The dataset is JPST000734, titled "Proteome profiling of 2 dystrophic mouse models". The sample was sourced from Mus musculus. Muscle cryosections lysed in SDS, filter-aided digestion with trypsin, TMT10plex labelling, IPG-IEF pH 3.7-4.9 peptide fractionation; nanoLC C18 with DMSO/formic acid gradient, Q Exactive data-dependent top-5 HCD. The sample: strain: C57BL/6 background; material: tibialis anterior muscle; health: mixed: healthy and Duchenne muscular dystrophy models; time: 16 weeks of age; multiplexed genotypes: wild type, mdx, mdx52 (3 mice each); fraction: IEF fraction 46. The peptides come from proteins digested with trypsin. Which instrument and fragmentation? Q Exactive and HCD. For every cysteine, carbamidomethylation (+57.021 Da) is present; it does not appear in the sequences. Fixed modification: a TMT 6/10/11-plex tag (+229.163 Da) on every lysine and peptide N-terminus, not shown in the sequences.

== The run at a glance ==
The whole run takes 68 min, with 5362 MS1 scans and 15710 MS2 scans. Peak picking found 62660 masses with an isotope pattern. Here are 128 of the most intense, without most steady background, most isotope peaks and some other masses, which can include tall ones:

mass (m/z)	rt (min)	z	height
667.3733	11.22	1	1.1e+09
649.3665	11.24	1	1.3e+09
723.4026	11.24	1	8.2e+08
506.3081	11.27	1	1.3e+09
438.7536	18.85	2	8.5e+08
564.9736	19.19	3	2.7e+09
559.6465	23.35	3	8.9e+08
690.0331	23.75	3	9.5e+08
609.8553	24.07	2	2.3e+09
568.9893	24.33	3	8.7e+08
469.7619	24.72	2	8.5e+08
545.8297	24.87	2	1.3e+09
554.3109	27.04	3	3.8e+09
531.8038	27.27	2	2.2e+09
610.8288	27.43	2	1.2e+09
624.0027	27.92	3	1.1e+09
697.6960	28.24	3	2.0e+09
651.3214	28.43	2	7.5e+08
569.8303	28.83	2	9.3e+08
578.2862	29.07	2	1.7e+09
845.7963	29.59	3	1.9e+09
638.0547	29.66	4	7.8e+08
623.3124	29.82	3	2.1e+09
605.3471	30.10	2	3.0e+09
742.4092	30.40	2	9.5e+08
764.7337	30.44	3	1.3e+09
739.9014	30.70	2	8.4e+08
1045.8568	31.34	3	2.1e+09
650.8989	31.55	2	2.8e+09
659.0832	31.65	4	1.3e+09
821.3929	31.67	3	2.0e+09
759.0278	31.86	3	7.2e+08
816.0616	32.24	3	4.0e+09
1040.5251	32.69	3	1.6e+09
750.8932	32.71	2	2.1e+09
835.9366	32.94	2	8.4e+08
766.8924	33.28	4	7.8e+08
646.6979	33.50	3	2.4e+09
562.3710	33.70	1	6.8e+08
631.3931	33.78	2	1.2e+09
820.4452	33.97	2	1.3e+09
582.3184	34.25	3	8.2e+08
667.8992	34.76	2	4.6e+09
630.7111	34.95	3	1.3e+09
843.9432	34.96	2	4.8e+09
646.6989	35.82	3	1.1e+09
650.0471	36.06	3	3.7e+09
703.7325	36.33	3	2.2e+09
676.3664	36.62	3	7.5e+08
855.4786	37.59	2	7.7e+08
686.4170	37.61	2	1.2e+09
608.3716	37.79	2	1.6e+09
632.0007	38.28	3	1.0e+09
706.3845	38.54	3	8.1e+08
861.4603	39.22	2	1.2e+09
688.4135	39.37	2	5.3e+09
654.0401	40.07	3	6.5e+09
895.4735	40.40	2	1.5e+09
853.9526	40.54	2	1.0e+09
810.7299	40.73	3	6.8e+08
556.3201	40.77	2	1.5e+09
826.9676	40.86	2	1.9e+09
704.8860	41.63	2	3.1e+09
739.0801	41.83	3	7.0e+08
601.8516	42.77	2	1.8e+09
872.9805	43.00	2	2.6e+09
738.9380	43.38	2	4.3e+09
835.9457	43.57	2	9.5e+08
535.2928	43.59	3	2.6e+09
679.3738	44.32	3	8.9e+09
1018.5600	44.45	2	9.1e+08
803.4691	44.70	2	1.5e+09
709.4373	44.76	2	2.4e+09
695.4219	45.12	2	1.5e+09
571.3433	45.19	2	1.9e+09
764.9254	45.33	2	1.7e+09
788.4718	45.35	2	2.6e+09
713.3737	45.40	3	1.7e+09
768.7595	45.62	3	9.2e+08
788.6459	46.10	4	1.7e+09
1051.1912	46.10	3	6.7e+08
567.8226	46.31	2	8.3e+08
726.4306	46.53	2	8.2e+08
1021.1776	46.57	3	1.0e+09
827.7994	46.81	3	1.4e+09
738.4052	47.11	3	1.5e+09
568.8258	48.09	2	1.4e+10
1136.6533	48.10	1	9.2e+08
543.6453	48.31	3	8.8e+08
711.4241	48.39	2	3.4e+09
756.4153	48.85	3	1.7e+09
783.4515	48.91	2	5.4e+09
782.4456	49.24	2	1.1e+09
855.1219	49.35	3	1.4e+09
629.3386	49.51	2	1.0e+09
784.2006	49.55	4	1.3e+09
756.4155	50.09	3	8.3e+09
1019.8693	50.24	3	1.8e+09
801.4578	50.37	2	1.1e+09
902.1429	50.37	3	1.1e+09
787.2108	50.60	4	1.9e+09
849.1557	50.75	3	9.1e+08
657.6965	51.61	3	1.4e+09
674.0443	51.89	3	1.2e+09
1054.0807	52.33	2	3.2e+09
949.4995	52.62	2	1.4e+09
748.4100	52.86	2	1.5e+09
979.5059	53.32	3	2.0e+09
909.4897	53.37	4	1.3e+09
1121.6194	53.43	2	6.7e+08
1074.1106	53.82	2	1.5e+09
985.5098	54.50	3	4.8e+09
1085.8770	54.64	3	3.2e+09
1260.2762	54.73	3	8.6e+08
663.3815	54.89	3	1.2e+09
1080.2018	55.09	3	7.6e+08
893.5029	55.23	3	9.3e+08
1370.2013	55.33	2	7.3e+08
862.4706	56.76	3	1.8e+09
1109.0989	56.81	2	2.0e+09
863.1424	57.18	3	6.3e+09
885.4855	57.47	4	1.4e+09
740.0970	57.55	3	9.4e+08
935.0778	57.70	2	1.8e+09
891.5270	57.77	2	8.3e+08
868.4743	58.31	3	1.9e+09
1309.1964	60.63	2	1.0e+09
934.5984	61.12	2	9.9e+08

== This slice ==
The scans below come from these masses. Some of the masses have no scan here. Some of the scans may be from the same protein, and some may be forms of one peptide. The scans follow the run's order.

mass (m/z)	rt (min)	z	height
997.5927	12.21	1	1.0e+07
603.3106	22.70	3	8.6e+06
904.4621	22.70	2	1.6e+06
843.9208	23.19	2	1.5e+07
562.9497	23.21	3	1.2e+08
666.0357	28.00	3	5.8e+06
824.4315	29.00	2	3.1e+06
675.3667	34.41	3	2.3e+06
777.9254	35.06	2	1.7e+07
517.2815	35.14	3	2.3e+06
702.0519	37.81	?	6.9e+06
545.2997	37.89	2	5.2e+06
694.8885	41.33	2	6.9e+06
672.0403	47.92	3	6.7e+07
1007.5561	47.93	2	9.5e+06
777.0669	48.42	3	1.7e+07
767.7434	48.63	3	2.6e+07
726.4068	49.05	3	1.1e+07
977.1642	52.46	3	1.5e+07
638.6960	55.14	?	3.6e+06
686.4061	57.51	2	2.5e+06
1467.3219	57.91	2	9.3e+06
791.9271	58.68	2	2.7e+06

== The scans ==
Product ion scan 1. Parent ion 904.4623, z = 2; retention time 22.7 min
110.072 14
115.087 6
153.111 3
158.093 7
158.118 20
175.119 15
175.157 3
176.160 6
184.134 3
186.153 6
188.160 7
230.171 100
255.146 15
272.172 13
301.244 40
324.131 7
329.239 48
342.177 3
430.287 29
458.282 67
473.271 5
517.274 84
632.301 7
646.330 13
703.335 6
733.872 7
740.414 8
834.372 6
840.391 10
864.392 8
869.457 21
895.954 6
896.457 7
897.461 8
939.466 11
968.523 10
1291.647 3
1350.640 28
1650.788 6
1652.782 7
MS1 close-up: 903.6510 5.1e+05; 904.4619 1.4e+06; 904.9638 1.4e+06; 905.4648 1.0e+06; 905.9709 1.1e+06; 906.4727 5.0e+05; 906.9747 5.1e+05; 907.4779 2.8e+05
Interpreted peaks:
175.119	y1
272.172	y2
517.274	y5
632.301	y6
703.335	y7
840.391	y8
939.466	y9
1350.640	y13
329.239	b1
458.282	b2
740.414	b5
869.457	b6
968.523	b7
1291.647	b10
646.330	b10^2
158.093	y1-NH3
255.146	y2-NH3
342.177	y3-NH3
301.244	a1
430.287	a2
895.954	prec-NH3^2
324.131	int. HAD
110.072	immonium H
230.171	cleaved tag
896.457	prec-NH3^2+i
Peptide call: VEPGQEVHADASSPR (confidence 0.99)

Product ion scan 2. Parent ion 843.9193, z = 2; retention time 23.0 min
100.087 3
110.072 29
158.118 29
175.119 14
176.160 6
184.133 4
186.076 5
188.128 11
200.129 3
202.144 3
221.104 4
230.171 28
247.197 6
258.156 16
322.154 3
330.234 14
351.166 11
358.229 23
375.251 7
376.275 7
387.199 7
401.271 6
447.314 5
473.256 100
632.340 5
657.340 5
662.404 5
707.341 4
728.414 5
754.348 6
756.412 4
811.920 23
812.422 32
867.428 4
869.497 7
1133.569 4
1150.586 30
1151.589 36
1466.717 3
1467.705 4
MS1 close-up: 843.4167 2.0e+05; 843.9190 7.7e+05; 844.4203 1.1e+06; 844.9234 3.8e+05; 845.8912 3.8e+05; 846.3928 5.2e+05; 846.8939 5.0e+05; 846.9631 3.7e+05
Interpreted peaks:
175.119	y1
322.154	y2
358.229	b1
473.256	b2
657.340	b4
756.412	b5
869.497	b6
258.156	y2-CH4SO
387.199	y3-CH4SO
754.348	y6-CH4SO
867.428	y7-CH4SO
1150.586	y10-CH4SO
330.234	a1
728.414	a5
811.920	prec-CH4SO^2
110.072	immonium H
230.171	cleaved tag
812.422	prec-CH4SO^2+i
1151.589	y10-CH4SO+i
Peptide call: QDPSVLHTEEM[Oxidation]R (confidence 0.99)

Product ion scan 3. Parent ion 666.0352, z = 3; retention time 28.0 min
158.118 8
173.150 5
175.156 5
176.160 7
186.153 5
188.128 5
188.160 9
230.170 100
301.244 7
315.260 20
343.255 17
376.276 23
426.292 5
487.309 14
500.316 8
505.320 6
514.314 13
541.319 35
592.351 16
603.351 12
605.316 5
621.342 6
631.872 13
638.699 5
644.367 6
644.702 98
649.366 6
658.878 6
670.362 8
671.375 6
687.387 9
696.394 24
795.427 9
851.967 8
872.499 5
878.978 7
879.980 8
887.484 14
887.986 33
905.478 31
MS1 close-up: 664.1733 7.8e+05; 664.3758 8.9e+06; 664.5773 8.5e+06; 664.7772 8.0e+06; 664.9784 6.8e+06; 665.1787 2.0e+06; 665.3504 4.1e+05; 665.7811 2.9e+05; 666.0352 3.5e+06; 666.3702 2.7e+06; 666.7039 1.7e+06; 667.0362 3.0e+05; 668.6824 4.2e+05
Interpreted peaks:
376.276	y1
505.320	y2
592.351	y3
905.478	y6
631.872	y7^2
696.394	y8^2
343.255	b1
605.316	b3
487.309	y2-H2O
687.387	y8-H2O^2
426.292	b2-CH4SO
541.319	b3-CH4SO
670.362	b4-CH4SO
315.260	a1
644.702	prec-CH4SO^3
230.170	cleaved tag
Peptide call: LM[Oxidation]DEKPSESEK (confidence 0.99)

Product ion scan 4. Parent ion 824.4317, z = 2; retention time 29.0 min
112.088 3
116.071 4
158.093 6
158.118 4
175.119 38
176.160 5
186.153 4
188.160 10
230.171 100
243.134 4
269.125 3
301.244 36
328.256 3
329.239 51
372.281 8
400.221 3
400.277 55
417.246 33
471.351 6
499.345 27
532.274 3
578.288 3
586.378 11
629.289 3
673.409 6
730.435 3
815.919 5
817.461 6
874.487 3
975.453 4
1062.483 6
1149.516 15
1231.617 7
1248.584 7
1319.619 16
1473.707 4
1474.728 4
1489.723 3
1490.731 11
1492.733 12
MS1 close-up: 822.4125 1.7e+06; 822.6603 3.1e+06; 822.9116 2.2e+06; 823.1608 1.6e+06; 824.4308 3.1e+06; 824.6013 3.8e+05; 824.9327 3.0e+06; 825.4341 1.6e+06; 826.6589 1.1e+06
Interpreted peaks:
175.119	y1
417.246	y3
532.274	y4
975.453	y9
1062.483	y10
1149.516	y11
1248.584	y12
1319.619	y13
329.239	b1
400.277	b2
499.345	b3
586.378	b4
673.409	b5
730.435	b6
817.461	b7
874.487	b8
1231.617	b11
158.093	y1-NH3
400.221	y3-NH3
629.289	y5-NH3
301.244	a1
372.281	a2
471.351	a3
815.919	prec-NH3^2
243.134	int. LE
112.088	immonium R-NH3
230.171	cleaved tag
Peptide call: VAVSSGSGQNDLER (confidence 0.99)

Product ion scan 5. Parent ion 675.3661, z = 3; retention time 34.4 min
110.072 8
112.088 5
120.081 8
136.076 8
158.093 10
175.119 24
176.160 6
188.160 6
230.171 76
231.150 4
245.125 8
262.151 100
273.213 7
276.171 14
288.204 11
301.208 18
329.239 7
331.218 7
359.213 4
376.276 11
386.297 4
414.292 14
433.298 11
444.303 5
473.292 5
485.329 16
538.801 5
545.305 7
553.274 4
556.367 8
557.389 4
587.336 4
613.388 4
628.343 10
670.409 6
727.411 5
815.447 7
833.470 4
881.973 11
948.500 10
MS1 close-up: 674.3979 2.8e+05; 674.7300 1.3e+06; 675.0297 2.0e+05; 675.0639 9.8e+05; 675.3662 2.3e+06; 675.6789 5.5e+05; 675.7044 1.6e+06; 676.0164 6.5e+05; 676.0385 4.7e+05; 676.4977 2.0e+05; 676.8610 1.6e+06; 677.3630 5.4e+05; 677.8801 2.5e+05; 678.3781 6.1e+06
Interpreted peaks:
175.119	y1
262.151	y2
538.801	y7^2
301.208	b1
414.292	b2
485.329	b3
556.367	b4
613.388	b5
670.409	b6
833.470	b7
948.500	b8
881.973	b13^2
158.093	y1-NH3
245.125	y2-NH3
273.213	a1
386.297	a2
587.336	int. KNN[Deamidated]
112.088	immonium R-NH3
136.076	immonium Y
230.171	cleaved tag
Peptide call: ALAAGGYDVEKNN[Deamidated]SR (confidence 0.98)

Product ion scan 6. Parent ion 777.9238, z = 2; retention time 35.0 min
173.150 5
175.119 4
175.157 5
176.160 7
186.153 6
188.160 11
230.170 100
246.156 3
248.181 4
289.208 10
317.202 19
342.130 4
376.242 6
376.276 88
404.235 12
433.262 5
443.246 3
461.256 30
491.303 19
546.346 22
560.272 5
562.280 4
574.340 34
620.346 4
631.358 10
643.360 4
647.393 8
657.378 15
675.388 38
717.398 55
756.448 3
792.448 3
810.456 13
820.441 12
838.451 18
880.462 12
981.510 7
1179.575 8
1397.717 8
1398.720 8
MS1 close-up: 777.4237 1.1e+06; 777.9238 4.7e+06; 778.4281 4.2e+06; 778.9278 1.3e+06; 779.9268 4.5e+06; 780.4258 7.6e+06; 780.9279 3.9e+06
Interpreted peaks:
376.276	y1
491.303	y2
620.346	y3
717.398	y4
880.462	y5
981.510	y6
317.202	b1
404.235	b2
461.256	b3
574.340	b4
675.388	b5
838.451	b6
1179.575	b9
443.246	b3-H2O
657.378	b5-H2O
820.441	b6-H2O
289.208	a1
376.242	a2
433.262	a3
546.346	a4
647.393	a5
810.456	a6
342.130	int. PED
230.170	cleaved tag
Peptide call: SSGLTYPEDK (confidence 0.99)

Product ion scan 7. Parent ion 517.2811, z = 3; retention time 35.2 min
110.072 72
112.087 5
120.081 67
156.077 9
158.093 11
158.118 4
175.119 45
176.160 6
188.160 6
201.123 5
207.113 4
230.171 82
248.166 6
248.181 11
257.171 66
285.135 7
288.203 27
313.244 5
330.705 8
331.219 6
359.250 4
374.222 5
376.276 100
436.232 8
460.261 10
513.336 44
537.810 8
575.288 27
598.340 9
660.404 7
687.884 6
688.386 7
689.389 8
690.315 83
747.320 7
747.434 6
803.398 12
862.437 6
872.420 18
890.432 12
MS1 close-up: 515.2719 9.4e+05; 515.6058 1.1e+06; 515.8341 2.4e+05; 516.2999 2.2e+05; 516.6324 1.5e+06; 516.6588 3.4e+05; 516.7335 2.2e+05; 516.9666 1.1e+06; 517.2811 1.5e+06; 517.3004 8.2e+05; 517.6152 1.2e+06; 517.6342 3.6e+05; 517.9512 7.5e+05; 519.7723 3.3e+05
Interpreted peaks:
376.276	y1
513.336	y2
257.171	y2^2
660.404	y3
330.705	y3^2
747.434	y4
374.222	y4^2
331.219	b1
460.261	b2
575.288	b3
690.315	b4
803.398	b5
890.432	b6
359.250	y1-NH3
872.420	b6-H2O
862.437	a6
201.123	int. LS
285.135	int. FH
110.072	immonium H
120.081	immonium F
230.171	cleaved tag
Peptide call: TEDDLSFHK (confidence 0.99)

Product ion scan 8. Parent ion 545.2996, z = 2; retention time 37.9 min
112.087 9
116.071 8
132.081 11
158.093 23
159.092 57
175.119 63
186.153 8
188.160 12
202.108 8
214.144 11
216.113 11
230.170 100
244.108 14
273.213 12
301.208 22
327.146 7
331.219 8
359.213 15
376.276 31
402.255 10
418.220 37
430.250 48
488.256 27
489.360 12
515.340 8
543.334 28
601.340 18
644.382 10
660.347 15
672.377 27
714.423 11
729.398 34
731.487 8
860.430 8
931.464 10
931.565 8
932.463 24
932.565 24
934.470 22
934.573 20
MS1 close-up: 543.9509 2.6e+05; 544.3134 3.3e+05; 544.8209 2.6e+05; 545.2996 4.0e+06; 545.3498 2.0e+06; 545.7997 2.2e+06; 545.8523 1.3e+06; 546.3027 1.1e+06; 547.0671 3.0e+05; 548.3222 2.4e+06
Interpreted peaks:
175.119	y1
418.220	y3
660.347	y5
301.208	b1
430.250	b2
543.334	b3
672.377	b4
729.398	b5
158.093	y1-NH3
273.213	a1
402.255	a2
515.340	a3
644.382	a4
216.113	int. GW-CO
244.108	int. GW
112.087	immonium R-NH3
159.092	immonium W
230.170	cleaved tag
Peptide call: AELEGWR (confidence 0.99)

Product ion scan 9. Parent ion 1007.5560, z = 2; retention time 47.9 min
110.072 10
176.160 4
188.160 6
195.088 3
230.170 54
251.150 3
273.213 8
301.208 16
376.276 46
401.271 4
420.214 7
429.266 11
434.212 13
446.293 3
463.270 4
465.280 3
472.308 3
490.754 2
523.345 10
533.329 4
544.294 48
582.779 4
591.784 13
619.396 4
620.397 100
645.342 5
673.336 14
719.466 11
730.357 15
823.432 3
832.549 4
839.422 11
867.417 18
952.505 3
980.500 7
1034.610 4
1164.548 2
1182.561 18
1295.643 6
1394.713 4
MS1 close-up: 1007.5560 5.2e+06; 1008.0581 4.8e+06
Interpreted peaks:
376.276	y1
523.345	y2
620.397	y3
719.466	y4
832.549	y5
1034.610	y7
301.208	b1
429.266	b2
544.294	b3
673.336	b4
730.357	b5
867.417	b6
980.500	b7
490.754	b7^2
1182.561	b9
591.784	b9^2
1295.643	b10
1394.713	b11
1164.548	b9-H2O
582.779	b9-H2O^2
273.213	a1
401.271	a2
645.342	a4
839.422	a6
952.505	a7
195.088	int. GH
251.150	int. HL
110.072	immonium H
230.170	cleaved tag
Peptide call: AQDEGHLSDIVPFK (confidence 0.99)

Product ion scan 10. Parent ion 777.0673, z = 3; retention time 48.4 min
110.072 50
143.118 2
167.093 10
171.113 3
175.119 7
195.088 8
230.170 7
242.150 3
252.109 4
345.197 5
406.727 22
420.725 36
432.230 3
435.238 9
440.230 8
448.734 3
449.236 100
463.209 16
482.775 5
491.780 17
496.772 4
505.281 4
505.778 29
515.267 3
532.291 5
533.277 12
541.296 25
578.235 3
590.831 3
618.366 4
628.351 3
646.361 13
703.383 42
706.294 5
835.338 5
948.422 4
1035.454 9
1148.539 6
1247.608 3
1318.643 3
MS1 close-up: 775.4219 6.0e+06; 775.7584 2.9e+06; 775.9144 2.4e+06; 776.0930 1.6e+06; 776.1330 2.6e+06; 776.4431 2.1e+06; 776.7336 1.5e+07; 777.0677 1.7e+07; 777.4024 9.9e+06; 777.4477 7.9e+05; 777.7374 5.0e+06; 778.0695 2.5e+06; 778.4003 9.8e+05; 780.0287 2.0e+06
Interpreted peaks:
175.119	y1
463.209	y3
578.235	y4
706.294	y5
835.338	y6
948.422	y7
1035.454	y8
1148.539	y9
1247.608	y10
1318.643	y11
345.197	b1
432.230	b2
533.277	b3
646.361	b4
703.383	b5
420.725	b6^2
449.236	b7^2
505.778	b8^2
541.296	b9^2
590.831	b10^2
515.267	b3-H2O
628.351	b4-H2O
440.230	b7-H2O^2
496.772	b8-H2O^2
532.291	b9-H2O^2
505.281	a3
618.366	a4
143.118	int. IG-CO
167.093	int. GH-CO
171.113	int. IG
195.088	int. GH
242.150	int. GLA
252.109	int. GHG
110.072	immonium H
230.170	cleaved tag
Peptide call: DSTIGHGLAVLSLEQDCQR isolated at M+1 (confidence 0.99)

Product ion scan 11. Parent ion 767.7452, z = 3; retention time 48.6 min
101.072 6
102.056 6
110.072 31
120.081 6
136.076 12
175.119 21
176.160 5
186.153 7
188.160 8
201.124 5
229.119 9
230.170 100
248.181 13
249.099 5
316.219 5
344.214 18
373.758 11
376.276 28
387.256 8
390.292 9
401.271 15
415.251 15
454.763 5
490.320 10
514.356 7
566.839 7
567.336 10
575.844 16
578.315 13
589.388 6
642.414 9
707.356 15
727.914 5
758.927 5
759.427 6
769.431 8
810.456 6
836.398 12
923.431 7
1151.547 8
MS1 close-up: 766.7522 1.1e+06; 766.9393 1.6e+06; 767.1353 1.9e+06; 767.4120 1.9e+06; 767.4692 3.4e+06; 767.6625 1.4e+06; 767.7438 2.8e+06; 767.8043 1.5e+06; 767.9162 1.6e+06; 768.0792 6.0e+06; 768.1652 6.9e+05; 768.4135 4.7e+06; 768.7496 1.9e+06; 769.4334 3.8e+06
Interpreted peaks:
175.119	y1
373.758	y4^2
575.844	y7^2
344.214	b1
415.251	b2
578.315	b3
707.356	b4
836.398	b5
923.431	b6
1151.547	b8
566.839	y7-H2O^2
316.219	a1
387.256	a2
101.072	immonium Q
102.056	immonium E
120.081	immonium F
136.076	immonium Y
230.170	cleaved tag
Peptide call: NAYEESLDQFETLKR (confidence 0.75)

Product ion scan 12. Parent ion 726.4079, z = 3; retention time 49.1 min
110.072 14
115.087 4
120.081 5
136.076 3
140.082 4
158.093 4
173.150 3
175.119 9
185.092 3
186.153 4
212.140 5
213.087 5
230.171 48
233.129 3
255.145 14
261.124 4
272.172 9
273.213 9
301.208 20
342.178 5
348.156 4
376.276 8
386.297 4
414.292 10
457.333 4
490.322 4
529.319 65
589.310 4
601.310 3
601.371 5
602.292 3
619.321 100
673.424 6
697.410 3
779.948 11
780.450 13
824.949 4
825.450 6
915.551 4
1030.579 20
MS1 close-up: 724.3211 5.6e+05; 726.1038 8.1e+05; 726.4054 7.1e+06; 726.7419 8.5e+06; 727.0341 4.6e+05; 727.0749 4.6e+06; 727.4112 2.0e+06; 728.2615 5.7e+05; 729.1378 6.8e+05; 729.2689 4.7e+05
Interpreted peaks:
175.119	y1
272.172	y2
619.321	y5
824.949	y12^2
301.208	b1
414.292	b2
529.319	b3
697.410	b5
601.371	b7^2
779.948	b10^2
158.093	y1-NH3
255.145	y2-NH3
342.178	y3-NH3
601.310	y5-H2O
602.292	y5-NH3
273.213	a1
386.297	a2
185.092	int. SP
213.087	int. DP
233.129	int. PY-CO
261.124	int. PY
348.156	int. PYS
673.424	int. PAFK
915.551	int. PAFKIE
120.081	immonium F
136.076	immonium Y
230.171	cleaved tag
780.450	b10^2+i
825.450	y12^2+i
Peptide call: ALDPAFKIEDPYSPR (confidence 0.99)

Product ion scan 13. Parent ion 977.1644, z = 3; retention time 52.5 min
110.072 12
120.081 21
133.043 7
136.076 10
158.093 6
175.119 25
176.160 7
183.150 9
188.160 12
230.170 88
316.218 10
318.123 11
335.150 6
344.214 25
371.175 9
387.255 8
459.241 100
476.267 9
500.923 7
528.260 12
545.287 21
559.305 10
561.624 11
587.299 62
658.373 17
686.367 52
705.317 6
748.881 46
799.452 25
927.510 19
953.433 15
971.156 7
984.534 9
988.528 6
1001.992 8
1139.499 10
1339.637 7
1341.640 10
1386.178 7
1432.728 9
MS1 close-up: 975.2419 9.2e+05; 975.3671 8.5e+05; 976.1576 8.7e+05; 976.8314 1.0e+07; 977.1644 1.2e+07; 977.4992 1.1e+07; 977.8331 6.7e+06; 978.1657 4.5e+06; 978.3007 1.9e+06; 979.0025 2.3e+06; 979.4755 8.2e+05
Interpreted peaks:
175.119	y1
335.150	y2
545.287	y4
705.317	y5
953.433	y7
1139.499	y9
748.881	y10^2
344.214	b1
459.241	b2
587.299	b3
686.367	b4
799.452	b5
927.510	b6
984.534	b7
1432.728	b11
988.528	b14^2
158.093	y1-NH3
318.123	y2-NH3
528.260	y4-NH3
316.218	a1
559.305	a3
658.373	a4
971.156	prec-NH3^3
371.175	int. CPL
120.081	immonium F
133.043	immonium C(cam)
230.170	cleaved tag
Peptide call: NDQVLQGFSVDKGEFTCPLCR isolated at M+1 (confidence 0.99)

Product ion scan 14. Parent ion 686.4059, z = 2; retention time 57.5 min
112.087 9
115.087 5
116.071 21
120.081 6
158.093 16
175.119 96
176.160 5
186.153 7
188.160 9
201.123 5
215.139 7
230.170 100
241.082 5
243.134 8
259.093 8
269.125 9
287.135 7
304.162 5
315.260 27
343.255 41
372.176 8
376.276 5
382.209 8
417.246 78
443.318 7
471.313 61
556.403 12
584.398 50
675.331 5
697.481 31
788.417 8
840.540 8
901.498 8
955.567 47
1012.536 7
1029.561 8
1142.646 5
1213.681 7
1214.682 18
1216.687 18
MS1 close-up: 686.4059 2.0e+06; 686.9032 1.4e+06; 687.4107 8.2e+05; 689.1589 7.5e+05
Interpreted peaks:
175.119	y1
304.162	y2
417.246	y3
675.331	y5
788.417	y6
901.498	y7
1029.561	y8
343.255	b1
471.313	b2
584.398	b3
697.481	b4
840.540	b5
955.567	b6
158.093	y1-NH3
287.135	y2-NH3
1012.536	y8-NH3
315.260	a1
443.318	a2
556.403	a3
215.139	int. LE-CO
241.082	int. E[Methyl]D-H2O
243.134	int. LE
259.093	int. E[Methyl]D
372.176	int. LE[Methyl]D
112.087	immonium R-NH3
230.170	cleaved tag
Peptide call: LQLLE[Methyl]DLER (confidence 0.90)

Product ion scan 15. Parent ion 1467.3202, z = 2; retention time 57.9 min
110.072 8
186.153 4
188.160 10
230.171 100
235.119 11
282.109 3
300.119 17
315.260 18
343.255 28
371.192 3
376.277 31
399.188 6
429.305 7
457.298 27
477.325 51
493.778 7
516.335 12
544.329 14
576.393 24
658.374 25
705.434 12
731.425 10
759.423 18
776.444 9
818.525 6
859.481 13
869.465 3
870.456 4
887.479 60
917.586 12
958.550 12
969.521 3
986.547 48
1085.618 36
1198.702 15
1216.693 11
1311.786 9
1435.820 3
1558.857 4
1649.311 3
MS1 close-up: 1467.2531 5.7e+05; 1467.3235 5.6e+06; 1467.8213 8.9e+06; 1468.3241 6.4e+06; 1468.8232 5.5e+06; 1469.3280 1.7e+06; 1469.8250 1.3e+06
Interpreted peaks:
376.277	y1
477.325	y2
576.393	y3
705.434	y4
818.525	y5
917.586	y6
1216.693	y9
343.255	b1
457.298	b2
544.329	b3
658.374	b4
759.423	b5
887.479	b6
986.547	b7
1085.618	b8
1198.702	b9
1311.786	b10
1558.857	y13-CH4SO
869.465	b6-H2O
870.456	b6-NH3
969.521	b7-NH3
315.260	a1
429.305	a2
516.335	a3
731.425	a5
859.481	a6
958.550	a7
282.109	int. PSD-H2O
300.119	int. PSD
399.188	int. PSDV
230.171	cleaved tag
Peptide call: LNSNTQVVLLSATM[Oxidation]PSDVLEVTK (confidence 0.99)

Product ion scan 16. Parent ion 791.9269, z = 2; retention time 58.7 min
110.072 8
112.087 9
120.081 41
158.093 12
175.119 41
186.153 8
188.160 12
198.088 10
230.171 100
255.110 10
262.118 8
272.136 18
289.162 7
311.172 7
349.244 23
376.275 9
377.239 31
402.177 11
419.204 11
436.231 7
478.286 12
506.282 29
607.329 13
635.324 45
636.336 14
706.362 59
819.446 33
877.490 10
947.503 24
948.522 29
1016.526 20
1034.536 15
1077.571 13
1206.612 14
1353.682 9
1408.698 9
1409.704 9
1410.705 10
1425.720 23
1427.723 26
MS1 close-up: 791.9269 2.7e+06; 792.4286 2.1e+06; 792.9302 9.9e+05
Interpreted peaks:
175.119	y1
289.162	y2
436.231	y3
877.490	y7
948.522	y8
1077.571	y9
1206.612	y10
377.239	b1
506.282	b2
635.324	b3
706.362	b4
819.446	b5
947.503	b6
1034.536	b7
158.093	y1-NH3
272.136	y2-NH3
419.204	y3-NH3
1016.526	b7-H2O
349.244	a1
478.286	a2
607.329	a3
262.118	int. FN
112.087	immonium R-NH3
120.081	immonium F
230.171	cleaved tag
Peptide call: FEEALQSIFNR (confidence 0.99)

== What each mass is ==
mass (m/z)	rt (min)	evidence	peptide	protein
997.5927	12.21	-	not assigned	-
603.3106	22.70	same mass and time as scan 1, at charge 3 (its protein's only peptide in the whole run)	VEPGQEVHADASSPR	Tacc2 (rests on one peptide)
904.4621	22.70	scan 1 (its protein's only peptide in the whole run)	VEPGQEVHADASSPR	Tacc2 (rests on one peptide)
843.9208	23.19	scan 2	QDPSVLHTEEM[Oxidation]R	St13
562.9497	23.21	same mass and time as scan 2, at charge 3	QDPSVLHTEEM[Oxidation]R	St13
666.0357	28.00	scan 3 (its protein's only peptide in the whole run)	LM[Oxidation]DEKPSESEK	Smyd3 (rests on one peptide)
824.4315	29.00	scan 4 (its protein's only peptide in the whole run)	VAVSSGSGQNDLER	Gmpr (rests on one peptide)
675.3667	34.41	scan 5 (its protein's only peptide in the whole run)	ALAAGGYDVEKNN[Deamidated]SR	H1-5 (rests on one peptide)
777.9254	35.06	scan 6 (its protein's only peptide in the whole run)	SSGLTYPEDK	Ubr3 (rests on one peptide)
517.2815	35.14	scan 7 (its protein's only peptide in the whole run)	TEDDLSFHK	Fyn (rests on one peptide)
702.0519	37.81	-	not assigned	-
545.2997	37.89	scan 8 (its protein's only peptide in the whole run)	AELEGWR	Slmap (rests on one peptide)
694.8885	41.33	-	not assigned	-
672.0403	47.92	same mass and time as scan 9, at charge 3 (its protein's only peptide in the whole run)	AQDEGHLSDIVPFK	Hadhb (rests on one peptide)
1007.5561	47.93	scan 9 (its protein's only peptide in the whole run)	AQDEGHLSDIVPFK	Hadhb (rests on one peptide)
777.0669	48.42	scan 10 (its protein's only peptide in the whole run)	DSTIGHGLAVLSLEQDCQR isolated at M+1	Tacc2 (rests on one peptide)
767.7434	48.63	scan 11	NAYEESLDQFETLKR (uncertain)	-
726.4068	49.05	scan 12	ALDPAFKIEDPYSPR	Lamb1
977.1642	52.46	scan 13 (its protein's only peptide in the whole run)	NDQVLQGFSVDKGEFTCPLCR isolated at M+1	Ubr3 (rests on one peptide)
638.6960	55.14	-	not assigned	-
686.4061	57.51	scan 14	LQLLE[Methyl]DLER	Lamb1
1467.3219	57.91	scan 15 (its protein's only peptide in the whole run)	LNSNTQVVLLSATM[Oxidation]PSDVLEVTK	Eif4a1 (rests on one peptide)
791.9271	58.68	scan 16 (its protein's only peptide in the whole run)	FEEALQSIFNR	Myo1d (rests on one peptide)

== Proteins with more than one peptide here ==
- Scans 1 and 10: 2 peptides of Transforming, acidic coiled-coil containing protein 2 (Tacc2, E9Q8T1). These scans cover residues 737-751 and 755-773 of its 2879 residues.
- Scans 6 and 13: 2 peptides of E3 ubiquitin-protein ligase UBR3 (Ubr3, Q5U430). These scans cover residues 302-311 and 1344-1364 of its 1889 residues.
- Scans 12 and 14: 2 peptides of Laminin subunit beta-1 (Lamb1, P02469). These scans cover residues 209-223 and 1737-1745 of its 1786 residues.